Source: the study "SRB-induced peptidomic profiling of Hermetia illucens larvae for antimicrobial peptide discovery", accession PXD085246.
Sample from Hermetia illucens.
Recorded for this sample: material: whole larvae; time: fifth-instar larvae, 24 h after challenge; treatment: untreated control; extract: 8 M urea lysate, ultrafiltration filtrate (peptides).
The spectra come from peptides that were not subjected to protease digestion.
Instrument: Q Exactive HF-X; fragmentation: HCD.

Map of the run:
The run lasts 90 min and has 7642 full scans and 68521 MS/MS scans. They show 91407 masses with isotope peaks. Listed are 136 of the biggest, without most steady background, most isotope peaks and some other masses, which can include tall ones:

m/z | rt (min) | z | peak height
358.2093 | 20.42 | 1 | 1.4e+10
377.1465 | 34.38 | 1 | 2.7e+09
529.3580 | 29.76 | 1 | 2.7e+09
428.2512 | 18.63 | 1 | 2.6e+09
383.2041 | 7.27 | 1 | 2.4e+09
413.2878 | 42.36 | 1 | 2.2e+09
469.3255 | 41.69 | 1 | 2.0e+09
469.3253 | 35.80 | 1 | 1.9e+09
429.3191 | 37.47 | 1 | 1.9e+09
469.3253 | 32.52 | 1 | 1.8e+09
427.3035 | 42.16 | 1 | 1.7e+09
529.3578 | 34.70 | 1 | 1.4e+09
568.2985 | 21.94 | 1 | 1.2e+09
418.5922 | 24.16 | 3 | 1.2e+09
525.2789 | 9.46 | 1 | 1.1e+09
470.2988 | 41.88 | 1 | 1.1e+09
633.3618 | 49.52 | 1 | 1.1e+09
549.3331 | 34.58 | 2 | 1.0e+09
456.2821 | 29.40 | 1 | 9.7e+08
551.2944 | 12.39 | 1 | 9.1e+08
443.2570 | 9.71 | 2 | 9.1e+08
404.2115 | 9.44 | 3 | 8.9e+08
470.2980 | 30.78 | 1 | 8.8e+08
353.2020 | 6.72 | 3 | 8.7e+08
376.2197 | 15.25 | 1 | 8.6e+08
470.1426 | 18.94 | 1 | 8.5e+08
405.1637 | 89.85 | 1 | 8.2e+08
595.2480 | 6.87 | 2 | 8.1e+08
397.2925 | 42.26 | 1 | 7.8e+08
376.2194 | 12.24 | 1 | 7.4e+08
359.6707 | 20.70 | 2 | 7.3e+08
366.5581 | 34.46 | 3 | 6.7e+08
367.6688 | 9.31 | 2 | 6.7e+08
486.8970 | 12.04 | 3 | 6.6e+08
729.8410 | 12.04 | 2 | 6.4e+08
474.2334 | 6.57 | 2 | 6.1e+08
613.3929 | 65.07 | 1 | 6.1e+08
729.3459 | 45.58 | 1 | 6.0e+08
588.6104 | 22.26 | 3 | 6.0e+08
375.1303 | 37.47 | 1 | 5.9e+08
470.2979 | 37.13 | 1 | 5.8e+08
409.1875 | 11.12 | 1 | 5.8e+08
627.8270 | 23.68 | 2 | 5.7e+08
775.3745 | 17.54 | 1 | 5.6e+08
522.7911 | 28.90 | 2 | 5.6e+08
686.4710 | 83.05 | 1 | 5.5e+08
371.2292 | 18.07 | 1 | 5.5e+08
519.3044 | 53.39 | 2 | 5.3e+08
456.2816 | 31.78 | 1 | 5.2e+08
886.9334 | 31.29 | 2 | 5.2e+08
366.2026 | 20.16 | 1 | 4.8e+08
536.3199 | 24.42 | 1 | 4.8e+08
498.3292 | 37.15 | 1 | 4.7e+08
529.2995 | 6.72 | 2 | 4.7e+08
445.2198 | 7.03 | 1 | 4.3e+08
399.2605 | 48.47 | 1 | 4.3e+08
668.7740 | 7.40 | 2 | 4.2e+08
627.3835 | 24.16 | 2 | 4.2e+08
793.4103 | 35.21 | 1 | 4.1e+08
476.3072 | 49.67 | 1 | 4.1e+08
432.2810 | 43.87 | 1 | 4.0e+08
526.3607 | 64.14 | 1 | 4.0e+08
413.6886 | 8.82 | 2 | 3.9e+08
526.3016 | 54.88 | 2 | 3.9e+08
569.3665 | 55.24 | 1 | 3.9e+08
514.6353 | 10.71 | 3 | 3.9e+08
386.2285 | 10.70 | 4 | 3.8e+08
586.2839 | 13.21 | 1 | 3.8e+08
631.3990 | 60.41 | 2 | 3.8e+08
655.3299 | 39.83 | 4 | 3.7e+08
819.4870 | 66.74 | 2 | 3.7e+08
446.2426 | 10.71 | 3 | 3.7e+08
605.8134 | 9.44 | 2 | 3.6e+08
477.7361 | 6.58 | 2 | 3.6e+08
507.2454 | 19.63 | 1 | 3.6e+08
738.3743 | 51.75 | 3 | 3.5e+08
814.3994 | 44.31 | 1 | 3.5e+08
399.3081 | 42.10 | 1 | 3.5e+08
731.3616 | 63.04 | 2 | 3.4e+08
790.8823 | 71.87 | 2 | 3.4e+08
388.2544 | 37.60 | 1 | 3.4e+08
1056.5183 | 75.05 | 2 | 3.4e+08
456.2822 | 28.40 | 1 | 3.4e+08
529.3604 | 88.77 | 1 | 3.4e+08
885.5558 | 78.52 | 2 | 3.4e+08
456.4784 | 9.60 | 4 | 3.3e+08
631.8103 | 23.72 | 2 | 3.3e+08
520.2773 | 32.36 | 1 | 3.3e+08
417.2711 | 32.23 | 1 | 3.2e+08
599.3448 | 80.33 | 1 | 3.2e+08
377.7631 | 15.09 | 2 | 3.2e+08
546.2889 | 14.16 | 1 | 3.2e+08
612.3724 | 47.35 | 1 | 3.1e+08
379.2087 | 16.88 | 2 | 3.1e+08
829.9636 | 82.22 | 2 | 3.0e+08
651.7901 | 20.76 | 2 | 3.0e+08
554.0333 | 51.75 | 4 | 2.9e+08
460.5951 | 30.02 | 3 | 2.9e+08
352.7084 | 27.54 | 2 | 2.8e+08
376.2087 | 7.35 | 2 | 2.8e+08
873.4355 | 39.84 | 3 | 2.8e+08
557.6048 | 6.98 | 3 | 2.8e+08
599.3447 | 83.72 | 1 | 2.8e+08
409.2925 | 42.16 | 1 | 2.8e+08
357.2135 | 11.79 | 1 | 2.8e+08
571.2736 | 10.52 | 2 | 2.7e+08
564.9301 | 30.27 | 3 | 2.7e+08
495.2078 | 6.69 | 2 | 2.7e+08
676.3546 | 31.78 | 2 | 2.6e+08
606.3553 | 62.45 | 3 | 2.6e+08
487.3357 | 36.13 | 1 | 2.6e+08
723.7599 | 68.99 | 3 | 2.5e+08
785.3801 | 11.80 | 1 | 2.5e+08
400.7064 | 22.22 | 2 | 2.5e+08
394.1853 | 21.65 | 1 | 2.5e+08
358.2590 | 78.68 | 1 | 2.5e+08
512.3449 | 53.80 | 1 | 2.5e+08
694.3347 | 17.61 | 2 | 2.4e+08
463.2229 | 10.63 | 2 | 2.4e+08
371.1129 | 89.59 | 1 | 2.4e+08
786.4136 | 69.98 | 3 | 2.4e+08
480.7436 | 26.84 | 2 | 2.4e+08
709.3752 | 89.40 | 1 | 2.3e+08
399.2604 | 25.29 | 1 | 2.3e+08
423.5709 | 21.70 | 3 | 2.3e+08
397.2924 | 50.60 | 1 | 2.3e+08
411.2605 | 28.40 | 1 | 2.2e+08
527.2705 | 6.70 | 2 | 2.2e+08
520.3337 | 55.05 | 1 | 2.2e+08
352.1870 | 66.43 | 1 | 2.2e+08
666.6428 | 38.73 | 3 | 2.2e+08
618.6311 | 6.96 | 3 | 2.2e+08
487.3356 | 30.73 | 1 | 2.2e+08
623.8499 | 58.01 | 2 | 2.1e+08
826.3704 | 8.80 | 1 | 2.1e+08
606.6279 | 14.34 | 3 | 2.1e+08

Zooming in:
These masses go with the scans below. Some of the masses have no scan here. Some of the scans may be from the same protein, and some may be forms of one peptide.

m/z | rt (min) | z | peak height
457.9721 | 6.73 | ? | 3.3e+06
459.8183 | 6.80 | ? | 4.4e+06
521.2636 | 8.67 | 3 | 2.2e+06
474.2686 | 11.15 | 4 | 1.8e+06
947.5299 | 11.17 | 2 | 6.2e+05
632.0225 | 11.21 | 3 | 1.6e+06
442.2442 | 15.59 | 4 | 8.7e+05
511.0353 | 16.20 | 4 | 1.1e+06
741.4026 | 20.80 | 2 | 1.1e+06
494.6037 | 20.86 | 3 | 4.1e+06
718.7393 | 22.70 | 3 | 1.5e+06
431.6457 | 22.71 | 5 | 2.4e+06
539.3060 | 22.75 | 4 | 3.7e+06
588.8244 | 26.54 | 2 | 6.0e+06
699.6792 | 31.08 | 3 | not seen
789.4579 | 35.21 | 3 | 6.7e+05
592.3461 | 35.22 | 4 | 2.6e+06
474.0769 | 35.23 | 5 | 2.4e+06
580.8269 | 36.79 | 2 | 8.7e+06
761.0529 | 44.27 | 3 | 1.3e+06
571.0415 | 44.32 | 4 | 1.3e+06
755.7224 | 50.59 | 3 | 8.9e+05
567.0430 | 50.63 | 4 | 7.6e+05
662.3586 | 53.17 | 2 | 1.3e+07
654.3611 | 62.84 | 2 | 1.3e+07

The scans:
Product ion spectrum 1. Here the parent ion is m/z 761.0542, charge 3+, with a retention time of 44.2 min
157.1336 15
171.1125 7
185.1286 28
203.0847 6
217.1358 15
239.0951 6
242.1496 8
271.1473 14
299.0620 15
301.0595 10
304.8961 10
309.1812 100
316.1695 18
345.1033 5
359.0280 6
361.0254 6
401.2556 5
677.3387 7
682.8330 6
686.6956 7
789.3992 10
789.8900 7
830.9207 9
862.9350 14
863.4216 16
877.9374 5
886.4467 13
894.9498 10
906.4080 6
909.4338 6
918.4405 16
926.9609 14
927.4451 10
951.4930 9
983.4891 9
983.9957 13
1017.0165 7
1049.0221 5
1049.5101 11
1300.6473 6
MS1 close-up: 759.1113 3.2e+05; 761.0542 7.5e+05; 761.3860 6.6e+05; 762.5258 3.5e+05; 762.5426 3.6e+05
Fragment matches: 677.34: y5+; 906.41: y7+ +ND; 682.83: y11++; 789.40: y13++ +NV; 862.94: y14++ +F; 926.96: y15++ +Q; 983.49: y16++ +I; 1049.02: y17++ +M; 185.13: b2+ +LA; 316.17: b3+ +M; 830.92: y14-CH4SO++; 894.95: y15-CH4SO++; 918.44: y15-NH3++; 951.49: y16-CH4SO++; 1017.02: y17-CH4SO++; 157.13: a2+; 984.00: y16++ M+1
Plausible peptides:
1. LAMIQFNVSKDKNDNLQRM(+15.99) 90%
Protein: omega-amidase (HERILL_LOCUS7309, A0A7R8UPA0)

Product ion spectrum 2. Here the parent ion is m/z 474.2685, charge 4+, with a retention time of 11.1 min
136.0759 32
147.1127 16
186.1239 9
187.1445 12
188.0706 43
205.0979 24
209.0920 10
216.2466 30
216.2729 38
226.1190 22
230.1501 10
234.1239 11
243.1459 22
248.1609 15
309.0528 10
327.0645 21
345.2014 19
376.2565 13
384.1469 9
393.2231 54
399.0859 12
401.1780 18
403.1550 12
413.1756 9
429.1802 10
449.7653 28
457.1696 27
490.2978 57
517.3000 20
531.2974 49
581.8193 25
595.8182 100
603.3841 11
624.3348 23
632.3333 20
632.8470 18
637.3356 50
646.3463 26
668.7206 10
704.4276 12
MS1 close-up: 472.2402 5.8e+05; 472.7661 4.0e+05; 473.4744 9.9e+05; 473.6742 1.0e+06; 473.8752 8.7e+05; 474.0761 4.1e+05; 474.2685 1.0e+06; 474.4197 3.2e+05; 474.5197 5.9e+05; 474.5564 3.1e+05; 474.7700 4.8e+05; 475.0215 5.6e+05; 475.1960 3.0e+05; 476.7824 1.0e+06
Fragment matches: 147.11: y1+ +K; 248.16: y2+ +T; 376.26: y3+ +K; 490.30: y4+ +N; 603.38: y5+ +I; 704.43: y6+ +T; 393.22: b6++; 449.77: b7++ +L; 531.30: b8++ +Y; 595.82: b9++ +E; 646.35: b10++ +T; 230.15: y2-H2O+; 637.34: b10-H2O++; 243.15: NK internal; 136.08: Y immonium
Plausible peptides:
1. KQRRTDLYETINKTK 99%
Protein: omega-amidase (HERILL_LOCUS7309, A0A7R8UPA0)

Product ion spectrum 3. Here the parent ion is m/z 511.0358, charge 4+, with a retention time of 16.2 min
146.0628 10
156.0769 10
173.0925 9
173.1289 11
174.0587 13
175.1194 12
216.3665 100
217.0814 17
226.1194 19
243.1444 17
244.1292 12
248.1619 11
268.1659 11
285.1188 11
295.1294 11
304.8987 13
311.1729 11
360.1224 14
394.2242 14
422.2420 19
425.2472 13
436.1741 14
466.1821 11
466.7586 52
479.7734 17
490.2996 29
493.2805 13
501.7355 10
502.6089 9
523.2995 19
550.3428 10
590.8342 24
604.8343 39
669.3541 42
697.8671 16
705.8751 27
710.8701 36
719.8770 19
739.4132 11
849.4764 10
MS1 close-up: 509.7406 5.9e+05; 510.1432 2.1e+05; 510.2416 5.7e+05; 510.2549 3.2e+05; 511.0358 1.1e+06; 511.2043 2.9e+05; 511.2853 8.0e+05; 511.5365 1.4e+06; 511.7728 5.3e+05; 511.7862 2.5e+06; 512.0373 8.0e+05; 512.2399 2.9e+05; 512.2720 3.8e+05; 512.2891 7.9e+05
Against scan 2, the neutral mass is about 147.07 Da heavier. Recurring here: that scan's y2+ and y4+. Moved by the same mass, divided by the ion's charge: scan 2's b6++ to 466.76 (b7++ here), b7++ to 523.30 (b8++ here), b8++ to 604.83 (b9++ here), b9++ to 669.35 (b10++ here), b10++ to 719.88 (b11++ here).
Fragment matches: 248.16: y2+ +TK; 490.30: y4+ +NK; 466.76: b7++; 523.30: b8++ +L; 604.83: b9++ +Y; 669.35: b10++ +E; 719.88: b11++ +T; 710.87: b11-H2O++
Plausible peptides:
1. FKQRRTDLYETINKTK 90%
Protein: omega-amidase (HERILL_LOCUS7309, A0A7R8UPA0)

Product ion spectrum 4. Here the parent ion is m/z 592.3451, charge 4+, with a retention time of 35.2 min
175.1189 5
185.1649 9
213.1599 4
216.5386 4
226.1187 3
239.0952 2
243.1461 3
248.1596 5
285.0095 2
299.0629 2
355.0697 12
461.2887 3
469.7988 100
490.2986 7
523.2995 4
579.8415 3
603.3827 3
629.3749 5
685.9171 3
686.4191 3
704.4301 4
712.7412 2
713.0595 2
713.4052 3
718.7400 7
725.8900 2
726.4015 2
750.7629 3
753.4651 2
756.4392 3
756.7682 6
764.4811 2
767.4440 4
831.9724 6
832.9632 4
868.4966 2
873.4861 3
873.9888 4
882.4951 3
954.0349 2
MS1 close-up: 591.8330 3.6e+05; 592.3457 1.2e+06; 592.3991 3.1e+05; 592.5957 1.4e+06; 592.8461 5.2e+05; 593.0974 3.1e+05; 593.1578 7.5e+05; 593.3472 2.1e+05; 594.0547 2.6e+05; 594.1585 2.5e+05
Relative to scan 3, the neutral mass is about 325.24 Da heavier. The peaks in common include scan 3's y2+ and y4+. Shifted by that mass, divided by the ion's charge: that scan's b7++ to 629.37 (b10++ here), b8++ to 685.92 (b11++ here), b9++ to 767.44 (b12++ here), b10++ to 831.97 (b13++ here), b11++ to 882.50 (b14++ here).
Fragment matches: 248.16: y2+ +TK; 490.30: y4+ +NK; 603.38: y5+ +I; 704.43: y6+ +T; 718.74: y17+++; 756.44: y18+++ +L; 213.16: b2+ +VL; 629.37: b10++; 685.92: b11++ +L; 767.44: b12++ +Y; 831.97: b13++ +E; 882.50: b14++ +T; 686.42: y6-H2O+; 873.49: b14-H2O++; 873.99: b14-NH3++; 185.16: a2+; 756.77: y18+++ M+1
Plausible peptides:
1. VLLFKQRRTDLYETINKTK 99%
Protein: omega-amidase (HERILL_LOCUS7309, A0A7R8UPA0)

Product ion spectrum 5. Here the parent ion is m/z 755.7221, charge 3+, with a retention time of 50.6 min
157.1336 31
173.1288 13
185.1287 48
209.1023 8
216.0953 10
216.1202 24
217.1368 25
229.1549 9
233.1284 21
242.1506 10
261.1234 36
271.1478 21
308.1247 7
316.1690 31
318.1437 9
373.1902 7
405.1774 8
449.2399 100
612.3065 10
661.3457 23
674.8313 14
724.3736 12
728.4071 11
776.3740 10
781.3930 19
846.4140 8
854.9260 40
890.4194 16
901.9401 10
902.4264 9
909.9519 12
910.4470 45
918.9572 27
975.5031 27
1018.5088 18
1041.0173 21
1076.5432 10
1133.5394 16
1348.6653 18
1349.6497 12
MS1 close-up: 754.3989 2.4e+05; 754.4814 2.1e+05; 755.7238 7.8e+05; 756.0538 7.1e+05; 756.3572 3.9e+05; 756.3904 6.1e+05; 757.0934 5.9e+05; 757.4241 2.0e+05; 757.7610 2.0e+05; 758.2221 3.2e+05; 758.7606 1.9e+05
Against scan 1, the neutral mass is about 16.00 Da lighter. Recurring here: scan 1's b2+ and b3+. Shifted by that mass, divided by the ion's charge: scan 1's y5+ to 661.35, y7+ to 890.42, y11++ to 674.83, y13++ to 781.39, y14++ to 854.93.
Fragment matches: 661.35: y5+; 776.37: y6+ +D; 890.42: y7+ +N; 1018.51: y8+ +K; 1133.54: y9+ +D; 1348.67: y11+ +SK; 674.83: y11++; 724.37: y12++ +V; 781.39: y13++ +N; 854.93: y14++ +F; 918.96: y15++ +Q; 975.50: y16++ +I; 1041.02: y17++ +M; 1076.54: y18++ +A; 185.13: b2+ +LA; 316.17: b3+ +M; 209.10: y3-NH3++; 846.41: y14-NH3++; 909.95: y15-H2O++; 910.45: y15-NH3++; 157.13: a2+; 242.15: IQ internal; 373.19: MIQ internal
Plausible peptides:
1. LAMIQFNVSKDKNDNLQRM 99%
Protein: omega-amidase (HERILL_LOCUS7309, A0A7R8UPA0)

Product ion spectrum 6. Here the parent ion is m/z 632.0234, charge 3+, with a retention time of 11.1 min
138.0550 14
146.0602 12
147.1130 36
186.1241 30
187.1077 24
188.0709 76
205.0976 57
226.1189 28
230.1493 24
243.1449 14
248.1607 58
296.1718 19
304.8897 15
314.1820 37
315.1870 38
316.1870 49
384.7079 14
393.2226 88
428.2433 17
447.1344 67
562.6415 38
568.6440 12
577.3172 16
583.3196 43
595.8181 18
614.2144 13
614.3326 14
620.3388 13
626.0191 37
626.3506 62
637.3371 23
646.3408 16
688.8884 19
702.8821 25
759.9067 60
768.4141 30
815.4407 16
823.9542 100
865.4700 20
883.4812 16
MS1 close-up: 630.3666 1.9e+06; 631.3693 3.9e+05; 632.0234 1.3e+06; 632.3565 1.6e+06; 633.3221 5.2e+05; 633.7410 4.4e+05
Same neutral mass as scan 2, at another charge and at about the same time. Recurring here: scan 2's b6++, b9++, b10++, y1+ and y2+.
Fragment matches: 147.11: y1+ +K; 248.16: y2+ +T; 883.48: y14++; 393.22: b6++; 595.82: b9++ +LYE; 646.34: b10++ +T; 702.88: b11++ +I; 759.91: b12++ +N; 823.95: b13++ +K; 230.15: y2-H2O+; 768.41: b6-NH3+; 384.71: b6-NH3++; 637.34: b10-H2O++; 815.44: b13-NH3++; 865.47: b14-H2O++; 626.02: p-H2O+++; 626.35: p-NH3+++; 243.14: NK internal
Plausible peptides:
1. KQRRTDLYETINKTK 99%
Protein: omega-amidase (HERILL_LOCUS7309, A0A7R8UPA0)

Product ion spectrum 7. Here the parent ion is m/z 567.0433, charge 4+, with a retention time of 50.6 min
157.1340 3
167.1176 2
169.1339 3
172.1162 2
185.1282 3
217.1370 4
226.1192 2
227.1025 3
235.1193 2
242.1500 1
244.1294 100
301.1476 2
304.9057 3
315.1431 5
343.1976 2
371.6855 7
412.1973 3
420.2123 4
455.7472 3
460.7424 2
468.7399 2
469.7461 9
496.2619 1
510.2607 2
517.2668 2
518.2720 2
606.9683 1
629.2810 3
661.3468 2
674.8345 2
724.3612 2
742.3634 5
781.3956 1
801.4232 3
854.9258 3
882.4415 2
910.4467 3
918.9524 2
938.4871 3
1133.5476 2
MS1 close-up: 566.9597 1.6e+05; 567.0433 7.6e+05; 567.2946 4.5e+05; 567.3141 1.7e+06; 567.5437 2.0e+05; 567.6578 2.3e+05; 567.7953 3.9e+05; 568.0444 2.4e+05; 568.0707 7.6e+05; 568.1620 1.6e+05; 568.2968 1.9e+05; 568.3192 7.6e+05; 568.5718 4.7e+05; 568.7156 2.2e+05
The same neutral mass as scan 5, at another charge and at about the same time. The peaks in common include that scan's b2+, y5+, y9+, y11++, y12++, y13++, y14++ and y15++.
Fragment matches: 661.35: y5+; 1133.55: y9+; 674.83: y11++ +SK; 724.36: y12++ +V; 781.40: y13++ +N; 854.93: y14++ +F; 918.95: y15++ +Q; 185.13: b2+ +LA; 910.45: y15-NH3++; 167.12: b2-H2O+; 157.13: a2+
Plausible peptides:
1. LAMIQFNVSKDKNDNLQRM 90%
Protein: omega-amidase (HERILL_LOCUS7309, A0A7R8UPA0)

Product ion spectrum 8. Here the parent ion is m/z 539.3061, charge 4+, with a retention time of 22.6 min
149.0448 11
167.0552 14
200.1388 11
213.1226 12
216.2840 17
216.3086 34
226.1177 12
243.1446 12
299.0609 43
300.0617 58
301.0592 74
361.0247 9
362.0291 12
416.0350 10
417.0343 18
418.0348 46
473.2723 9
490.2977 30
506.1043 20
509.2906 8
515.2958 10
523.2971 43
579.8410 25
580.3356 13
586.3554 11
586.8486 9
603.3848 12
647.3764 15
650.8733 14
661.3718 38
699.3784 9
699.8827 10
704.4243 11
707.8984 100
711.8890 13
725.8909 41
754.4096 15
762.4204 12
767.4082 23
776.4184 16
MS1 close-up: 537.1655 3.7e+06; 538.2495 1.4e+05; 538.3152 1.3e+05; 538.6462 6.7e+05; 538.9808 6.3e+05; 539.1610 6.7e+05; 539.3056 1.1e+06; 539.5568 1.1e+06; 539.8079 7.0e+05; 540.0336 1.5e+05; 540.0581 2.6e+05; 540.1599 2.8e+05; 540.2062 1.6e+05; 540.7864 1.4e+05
Relative to scan 3, this peptide measures about 113.08 Da heavier. The peaks in common include scan 3's y4+. Moved by the same mass, divided by the ion's charge: that scan's b7++ to 523.30 (b8++ here), b8++ to 579.84 (b9++ here), b9++ to 661.37 (b10++ here), b10++ to 725.89 (b11++ here), b11++ to 776.42 (b12++ here).
Fragment matches: 490.30: y4+; 603.38: y5+ +I; 704.42: y6+ +T; 523.30: b8++; 579.84: b9++ +L; 661.37: b10++ +Y; 725.89: b11++ +E; 776.42: b12++ +T; 473.27: y4-NH3+; 586.36: y5-NH3+; 243.14: b2-H2O+; 767.41: b12-H2O++
Plausible peptides:
1. LFKQRRTDLYETINKTK 90%
Protein: omega-amidase (HERILL_LOCUS7309, A0A7R8UPA0)

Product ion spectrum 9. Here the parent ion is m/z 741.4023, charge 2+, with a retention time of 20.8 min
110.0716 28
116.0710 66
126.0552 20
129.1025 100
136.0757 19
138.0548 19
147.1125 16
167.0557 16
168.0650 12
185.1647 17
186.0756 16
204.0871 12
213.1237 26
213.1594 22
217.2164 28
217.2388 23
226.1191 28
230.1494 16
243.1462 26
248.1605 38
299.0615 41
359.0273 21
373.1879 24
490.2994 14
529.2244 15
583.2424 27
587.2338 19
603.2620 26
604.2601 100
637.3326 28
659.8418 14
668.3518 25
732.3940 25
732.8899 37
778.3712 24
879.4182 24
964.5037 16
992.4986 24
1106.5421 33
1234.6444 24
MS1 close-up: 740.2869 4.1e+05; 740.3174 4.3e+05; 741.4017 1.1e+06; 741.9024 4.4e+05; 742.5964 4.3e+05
Compared with scan 2, the neutral mass is about 412.25 Da lighter. Shared peaks include that scan's y1+, y2+ and y4+.
Fragment matches: 147.11: y1+ +K; 248.16: y2+ +T; 490.30: y4+ +NK; 373.19: b3+ +RTD; 778.37: b6+ +LYE; 879.42: b7+ +T; 992.50: b8+ +I; 1106.54: b9+ +N; 1234.64: b10+ +K; 668.35: b11++ +T; 129.10: y1-H2O+; 230.15: y2-H2O+; 659.84: b11-NH3++; 964.50: a8+; 732.39: p-H2O++; 732.89: p-NH3++; 136.08: Y immonium
Plausible peptides:
1. RTDLYETINKTK 99%
Protein: omega-amidase (HERILL_LOCUS7309, A0A7R8UPA0)

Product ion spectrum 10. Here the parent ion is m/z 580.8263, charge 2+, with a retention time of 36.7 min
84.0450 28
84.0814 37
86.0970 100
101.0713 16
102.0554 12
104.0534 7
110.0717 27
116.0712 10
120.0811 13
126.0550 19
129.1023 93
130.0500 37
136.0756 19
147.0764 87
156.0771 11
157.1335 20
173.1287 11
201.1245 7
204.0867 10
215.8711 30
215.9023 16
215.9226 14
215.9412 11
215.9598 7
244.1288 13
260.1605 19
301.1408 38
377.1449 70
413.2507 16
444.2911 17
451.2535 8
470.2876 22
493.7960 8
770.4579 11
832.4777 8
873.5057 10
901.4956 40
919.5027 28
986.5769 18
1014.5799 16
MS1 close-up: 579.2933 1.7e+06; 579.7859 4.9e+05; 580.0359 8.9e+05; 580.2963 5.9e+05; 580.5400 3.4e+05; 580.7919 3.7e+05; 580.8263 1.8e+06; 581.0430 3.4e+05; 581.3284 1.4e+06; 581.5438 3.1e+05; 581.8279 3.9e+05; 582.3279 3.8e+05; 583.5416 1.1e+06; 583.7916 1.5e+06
Fragment matches: 147.08: y1+ +Q; 260.16: y2+ +I; 832.48: y7+; 919.50: y8+ +S; 770.46: b7+; 901.50: b8+ +M; 451.25: b8++; 1014.58: b9+ +I; 130.05: y1-NH3+; 873.51: a8+; 84.05: Q-NH3 immonium; 84.08: K-NH3 immonium; 86.10: L/I immonium; 101.07: Q immonium; 104.05: M immonium
Plausible peptides:
1. (+42.01)-AKSTRLAMIQ 99%
Protein: omega-amidase (HERILL_LOCUS7309, A0A7R8UPA0)

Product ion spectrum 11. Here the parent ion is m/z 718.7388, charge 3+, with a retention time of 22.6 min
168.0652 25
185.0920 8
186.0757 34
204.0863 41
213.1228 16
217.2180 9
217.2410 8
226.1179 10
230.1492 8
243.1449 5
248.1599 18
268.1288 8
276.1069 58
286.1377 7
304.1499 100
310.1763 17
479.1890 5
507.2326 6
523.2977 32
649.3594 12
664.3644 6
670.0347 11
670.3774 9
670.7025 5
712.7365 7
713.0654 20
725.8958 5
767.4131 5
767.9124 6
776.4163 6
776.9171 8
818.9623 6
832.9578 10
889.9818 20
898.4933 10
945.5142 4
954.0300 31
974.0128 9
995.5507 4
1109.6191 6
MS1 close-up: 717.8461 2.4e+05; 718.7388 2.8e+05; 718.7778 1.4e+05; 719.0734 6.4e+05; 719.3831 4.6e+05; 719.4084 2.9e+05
The same neutral mass as scan 8, at another charge and at about the same time. Shared peaks include scan 8's b8++, b11++ and b12++.
Fragment matches: 248.16: y2+ +TK; 1109.62: y9+; 523.30: b8++; 725.90: b11++ +LYE; 776.42: b12++ +T; 832.96: b13++ +I; 889.98: b14++ +N; 954.03: b15++ +K; 230.15: y2-H2O+; 767.41: b12-H2O++; 945.51: b15-NH3++; 995.55: b16-H2O++; 712.74: p-H2O+++; 713.07: p-NH3+++; 767.91: b12-H2O++ M+1; 776.92: b12++ M+1
Plausible peptides:
1. LFKQRRTDLYETINKTK 90%
Protein: omega-amidase (HERILL_LOCUS7309, A0A7R8UPA0)

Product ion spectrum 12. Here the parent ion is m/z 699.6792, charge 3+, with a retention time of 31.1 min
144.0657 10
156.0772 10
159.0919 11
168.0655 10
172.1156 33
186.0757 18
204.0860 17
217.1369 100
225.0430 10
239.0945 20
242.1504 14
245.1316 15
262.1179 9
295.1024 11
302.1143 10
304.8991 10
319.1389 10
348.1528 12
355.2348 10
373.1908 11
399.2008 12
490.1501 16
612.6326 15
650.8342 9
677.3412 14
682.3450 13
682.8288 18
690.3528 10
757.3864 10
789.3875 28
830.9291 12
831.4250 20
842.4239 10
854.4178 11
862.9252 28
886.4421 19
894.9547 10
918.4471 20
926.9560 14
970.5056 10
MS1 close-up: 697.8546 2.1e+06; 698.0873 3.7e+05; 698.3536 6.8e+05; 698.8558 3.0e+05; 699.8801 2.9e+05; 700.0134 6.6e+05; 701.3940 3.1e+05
Against scan 1, this peptide measures about 184.12 Da lighter. The peaks in common include that scan's y5+, y11++, y13++, y14++ and y15++.
Fragment matches: 677.34: y5+; 682.83: y11++; 789.39: y13++ +NV; 862.93: y14++ +F; 926.96: y15++ +Q; 245.13: b2+ +MI; 373.19: b3+ +Q; 970.51: y8-CH4SO+; 650.83: y11-CH4SO++; 757.39: y13-CH4SO++; 830.93: y14-CH4SO++; 854.42: y14-NH3++; 894.95: y15-CH4SO++; 918.45: y15-NH3++; 217.14: a2+; 831.43: y14-CH4SO++ M+1
Plausible peptides:
1. MIQFNVSKDKNDNLQRM(+15.99) 90%
Protein: omega-amidase (HERILL_LOCUS7309, A0A7R8UPA0)

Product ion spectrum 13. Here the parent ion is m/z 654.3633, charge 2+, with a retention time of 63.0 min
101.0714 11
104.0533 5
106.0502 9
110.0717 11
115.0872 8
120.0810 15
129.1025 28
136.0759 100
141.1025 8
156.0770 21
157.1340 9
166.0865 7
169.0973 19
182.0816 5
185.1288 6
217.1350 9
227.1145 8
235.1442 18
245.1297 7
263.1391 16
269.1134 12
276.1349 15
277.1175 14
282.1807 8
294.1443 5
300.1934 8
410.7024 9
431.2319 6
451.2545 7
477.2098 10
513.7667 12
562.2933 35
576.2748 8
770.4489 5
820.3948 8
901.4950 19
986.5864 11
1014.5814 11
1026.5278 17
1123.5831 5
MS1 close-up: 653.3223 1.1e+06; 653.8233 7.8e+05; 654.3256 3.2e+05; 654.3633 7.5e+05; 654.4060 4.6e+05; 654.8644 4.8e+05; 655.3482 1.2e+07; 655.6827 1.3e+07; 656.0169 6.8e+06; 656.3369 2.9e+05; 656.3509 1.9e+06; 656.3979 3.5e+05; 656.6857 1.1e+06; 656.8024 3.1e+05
Relative to scan 10, the neutral mass is about 147.07 Da heavier. Shared peaks include that scan's b7+, b8+, b8++ and b9+. Shifted by that mass: scan 10's y1+ to 294.14 (y2+ here).
Fragment matches: 166.09: y1+ +F; 294.14: y2+ +Q; 770.45: b7+; 901.50: b8+ +M; 451.25: b8++; 1014.58: b9+ +I; 276.13: y2-H2O+; 277.12: y2-NH3+; 431.23: y7-NH3++; 986.59: a9+; 101.07: Q immonium; 104.05: M immonium; 120.08: F immonium
Plausible peptides:
1. (+42.01)-AKSTRLAMIQF 90%
Protein: omega-amidase (HERILL_LOCUS7309, A0A7R8UPA0)

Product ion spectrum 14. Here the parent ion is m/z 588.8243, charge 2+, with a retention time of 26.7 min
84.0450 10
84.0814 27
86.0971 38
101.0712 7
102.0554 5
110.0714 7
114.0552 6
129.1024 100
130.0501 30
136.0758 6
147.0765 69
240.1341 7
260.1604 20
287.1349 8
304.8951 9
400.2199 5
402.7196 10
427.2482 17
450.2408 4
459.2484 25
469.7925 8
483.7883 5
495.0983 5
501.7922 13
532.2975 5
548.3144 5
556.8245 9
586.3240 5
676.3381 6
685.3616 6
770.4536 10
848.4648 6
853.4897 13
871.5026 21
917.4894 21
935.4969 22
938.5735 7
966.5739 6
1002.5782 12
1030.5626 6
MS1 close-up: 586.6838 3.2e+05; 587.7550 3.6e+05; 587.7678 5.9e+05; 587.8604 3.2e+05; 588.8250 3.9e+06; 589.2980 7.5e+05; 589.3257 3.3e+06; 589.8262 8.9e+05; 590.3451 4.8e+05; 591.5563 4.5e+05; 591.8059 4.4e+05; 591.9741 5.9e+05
Compared with scan 10, the neutral mass is about 16.00 Da heavier. Recurring here: scan 10's b7+, y1+ and y2+. Shifted by that mass, divided by the ion's charge: that scan's b8+ to 917.49, b8++ to 459.25, b9+ to 1030.56, y7+ to 848.46, y8+ to 935.50.
Fragment matches: 147.08: y1+ +Q; 260.16: y2+ +I; 848.46: y7+; 935.50: y8+ +S; 532.30: y9++ +K; 114.06: b1+ +(+42.01)-A; 586.32: b5+; 770.45: b7+ +LA; 917.49: b8+ +M(+15.99); 459.25: b8++; 1030.56: b9+ +I; 130.05: y1-NH3+; 871.50: y8-CH4SO+; 853.49: b8-CH4SO+; 450.24: b8-H2O++; 966.57: b9-CH4SO+; 1002.58: a9+; 556.82: p-CH4SO++; 84.05: Q-NH3 immonium; 84.08: K-NH3 immonium; 86.10: L/I immonium; 101.07: Q immonium
Plausible peptides:
1. (+42.01)-AKSTRLAM(+15.99)IQ 99%
Protein: omega-amidase (HERILL_LOCUS7309, A0A7R8UPA0)

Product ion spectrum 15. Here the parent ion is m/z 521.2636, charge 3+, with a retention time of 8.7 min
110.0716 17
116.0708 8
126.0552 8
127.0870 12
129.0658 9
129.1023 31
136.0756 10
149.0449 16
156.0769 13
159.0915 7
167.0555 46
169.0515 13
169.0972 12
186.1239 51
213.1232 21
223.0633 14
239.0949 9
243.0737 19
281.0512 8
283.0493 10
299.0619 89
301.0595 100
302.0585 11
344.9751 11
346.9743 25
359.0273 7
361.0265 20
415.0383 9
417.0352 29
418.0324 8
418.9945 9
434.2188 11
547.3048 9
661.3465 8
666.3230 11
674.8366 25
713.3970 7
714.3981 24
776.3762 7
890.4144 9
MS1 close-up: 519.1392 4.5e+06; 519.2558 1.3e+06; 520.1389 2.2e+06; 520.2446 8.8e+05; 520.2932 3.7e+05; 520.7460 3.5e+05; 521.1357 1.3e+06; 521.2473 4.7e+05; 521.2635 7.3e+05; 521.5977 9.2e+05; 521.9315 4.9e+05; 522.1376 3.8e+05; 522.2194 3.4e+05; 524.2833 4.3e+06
Against scan 5, the neutral mass is about 703.38 Da lighter. The peaks in common include that scan's y5+, y6+, y7+ and y11++.
Fragment matches: 434.22: y3+ +QRM; 547.30: y4+ +L; 661.35: y5+ +N; 776.38: y6+ +D; 890.41: y7+ +N; 674.84: y11++; 666.32: y11-NH3++; 186.12: a2+
Plausible peptides:
1. NVSKDKNDNLQRM 99%
Protein: omega-amidase (HERILL_LOCUS7309, A0A7R8UPA0)

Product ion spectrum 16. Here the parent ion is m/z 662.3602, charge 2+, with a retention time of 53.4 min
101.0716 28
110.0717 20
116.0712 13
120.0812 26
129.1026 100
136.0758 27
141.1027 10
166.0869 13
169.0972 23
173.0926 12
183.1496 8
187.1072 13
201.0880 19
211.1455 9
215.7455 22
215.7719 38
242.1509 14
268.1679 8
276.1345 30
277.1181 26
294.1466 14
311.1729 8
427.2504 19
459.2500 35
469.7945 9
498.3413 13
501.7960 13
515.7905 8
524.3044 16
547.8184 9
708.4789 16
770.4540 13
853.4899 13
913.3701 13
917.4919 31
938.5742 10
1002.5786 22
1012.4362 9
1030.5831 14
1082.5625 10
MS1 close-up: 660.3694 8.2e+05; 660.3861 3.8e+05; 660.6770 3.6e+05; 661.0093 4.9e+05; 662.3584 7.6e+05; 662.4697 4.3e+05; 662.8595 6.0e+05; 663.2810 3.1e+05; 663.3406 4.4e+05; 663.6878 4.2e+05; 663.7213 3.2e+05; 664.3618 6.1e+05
Relative to scan 13, this peptide measures about 15.99 Da heavier. Shared peaks include scan 13's b7+, y1+ and y2+. Shifted by that mass, divided by the ion's charge: scan 13's b8+ to 917.49, b8++ to 459.25, b9+ to 1030.58.
Fragment matches: 166.09: y1+ +F; 294.15: y2+ +Q; 1082.56: y9+; 242.15: b2+ +(+42.01)-AK; 770.45: b7+; 917.49: b8+ +M(+15.99); 459.25: b8++; 1030.58: b9+ +I; 515.79: b9++; 276.13: y2-H2O+; 277.12: y2-NH3+; 311.17: b3-H2O+; 853.49: b8-CH4SO+; 1002.58: a9+; 101.07: Q immonium; 120.08: F immonium
Plausible peptides:
1. (+42.01)-AKSTRLAM(+15.99)IQF 99%
Protein: omega-amidase (HERILL_LOCUS7309, A0A7R8UPA0)

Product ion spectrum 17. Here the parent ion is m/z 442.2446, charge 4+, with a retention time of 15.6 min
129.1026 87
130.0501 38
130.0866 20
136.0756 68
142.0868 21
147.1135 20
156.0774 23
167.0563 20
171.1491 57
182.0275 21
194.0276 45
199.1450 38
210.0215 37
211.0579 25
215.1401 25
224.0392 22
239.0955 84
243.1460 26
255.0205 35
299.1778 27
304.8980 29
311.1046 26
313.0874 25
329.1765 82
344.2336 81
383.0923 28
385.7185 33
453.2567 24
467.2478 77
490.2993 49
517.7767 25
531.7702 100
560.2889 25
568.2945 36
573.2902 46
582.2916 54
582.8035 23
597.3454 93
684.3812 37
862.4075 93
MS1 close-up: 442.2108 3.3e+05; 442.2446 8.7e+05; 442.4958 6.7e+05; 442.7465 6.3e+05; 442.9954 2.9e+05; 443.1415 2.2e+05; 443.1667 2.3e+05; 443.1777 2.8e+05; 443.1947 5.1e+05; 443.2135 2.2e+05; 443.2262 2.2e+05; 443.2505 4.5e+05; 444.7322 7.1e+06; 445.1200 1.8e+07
Relative to scan 2, the neutral mass is about 128.10 Da lighter. Shared peaks include scan 2's y1+ and y4+. Shifted by that mass, divided by the ion's charge: that scan's b6++ to 329.18 (b5++ here), b7++ to 385.72 (b6++ here), b8++ to 467.25 (b7++ here), b9++ to 531.77 (b8++ here), b10++ to 582.29 (b9++ here).
Fragment matches: 147.11: y1+ +K; 490.30: y4+ +NKT; 329.18: b5++; 385.72: b6++ +L; 467.25: b7++ +Y; 531.77: b8++ +E; 582.29: b9++ +T; 129.10: y1-H2O+; 130.09: y1-NH3+; 573.29: b9-H2O++; 136.08: Y immonium
Plausible peptides:
1. QRRTDLYETINKTK 99%
Protein: omega-amidase (HERILL_LOCUS7309, A0A7R8UPA0)

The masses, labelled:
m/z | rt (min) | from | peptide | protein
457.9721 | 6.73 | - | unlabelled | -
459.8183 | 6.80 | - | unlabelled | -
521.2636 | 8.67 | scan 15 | NVSKDKNDNLQRM | omega-amidase (A0A7R8UPA0)
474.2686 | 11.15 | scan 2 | KQRRTDLYETINKTK | omega-amidase (A0A7R8UPA0)
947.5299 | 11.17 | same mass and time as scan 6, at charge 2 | KQRRTDLYETINKTK | omega-amidase (A0A7R8UPA0)
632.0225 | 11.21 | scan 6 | KQRRTDLYETINKTK | omega-amidase (A0A7R8UPA0)
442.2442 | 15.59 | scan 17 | QRRTDLYETINKTK | omega-amidase (A0A7R8UPA0)
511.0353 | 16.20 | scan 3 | FKQRRTDLYETINKTK | omega-amidase (A0A7R8UPA0)
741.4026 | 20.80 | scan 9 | RTDLYETINKTK | omega-amidase (A0A7R8UPA0)
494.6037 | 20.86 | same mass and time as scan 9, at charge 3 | RTDLYETINKTK | omega-amidase (A0A7R8UPA0)
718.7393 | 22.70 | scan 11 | LFKQRRTDLYETINKTK | omega-amidase (A0A7R8UPA0)
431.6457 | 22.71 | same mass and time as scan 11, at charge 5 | LFKQRRTDLYETINKTK | omega-amidase (A0A7R8UPA0)
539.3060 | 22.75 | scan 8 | LFKQRRTDLYETINKTK | omega-amidase (A0A7R8UPA0)
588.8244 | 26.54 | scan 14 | (+42.01)-AKSTRLAM(+15.99)IQ | omega-amidase (A0A7R8UPA0)
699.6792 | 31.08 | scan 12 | MIQFNVSKDKNDNLQRM(+15.99) | omega-amidase (A0A7R8UPA0)
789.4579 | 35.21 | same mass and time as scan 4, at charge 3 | VLLFKQRRTDLYETINKTK | omega-amidase (A0A7R8UPA0)
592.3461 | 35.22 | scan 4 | VLLFKQRRTDLYETINKTK | omega-amidase (A0A7R8UPA0)
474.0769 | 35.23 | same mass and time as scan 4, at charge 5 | VLLFKQRRTDLYETINKTK | omega-amidase (A0A7R8UPA0)
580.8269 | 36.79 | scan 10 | (+42.01)-AKSTRLAMIQ | omega-amidase (A0A7R8UPA0)
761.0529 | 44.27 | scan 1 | LAMIQFNVSKDKNDNLQRM(+15.99) | omega-amidase (A0A7R8UPA0)
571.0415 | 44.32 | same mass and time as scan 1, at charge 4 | LAMIQFNVSKDKNDNLQRM(+15.99) | omega-amidase (A0A7R8UPA0)
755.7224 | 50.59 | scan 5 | LAMIQFNVSKDKNDNLQRM | omega-amidase (A0A7R8UPA0)
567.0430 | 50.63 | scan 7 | LAMIQFNVSKDKNDNLQRM | omega-amidase (A0A7R8UPA0)
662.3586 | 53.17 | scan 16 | (+42.01)-AKSTRLAM(+15.99)IQF | omega-amidase (A0A7R8UPA0)
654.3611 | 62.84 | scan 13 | (+42.01)-AKSTRLAMIQF | omega-amidase (A0A7R8UPA0)

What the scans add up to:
- Scans 1, 2, 3, 4, 5, 6, 7, 8, 9, 10, 11, 12, 13, 14, 15, 16 and 17: 11 peptides of omega-amidase (HERILL_LOCUS7309, A0A7R8UPA0). These scans cover residues 2-25 and 261-279 of its 279 residues.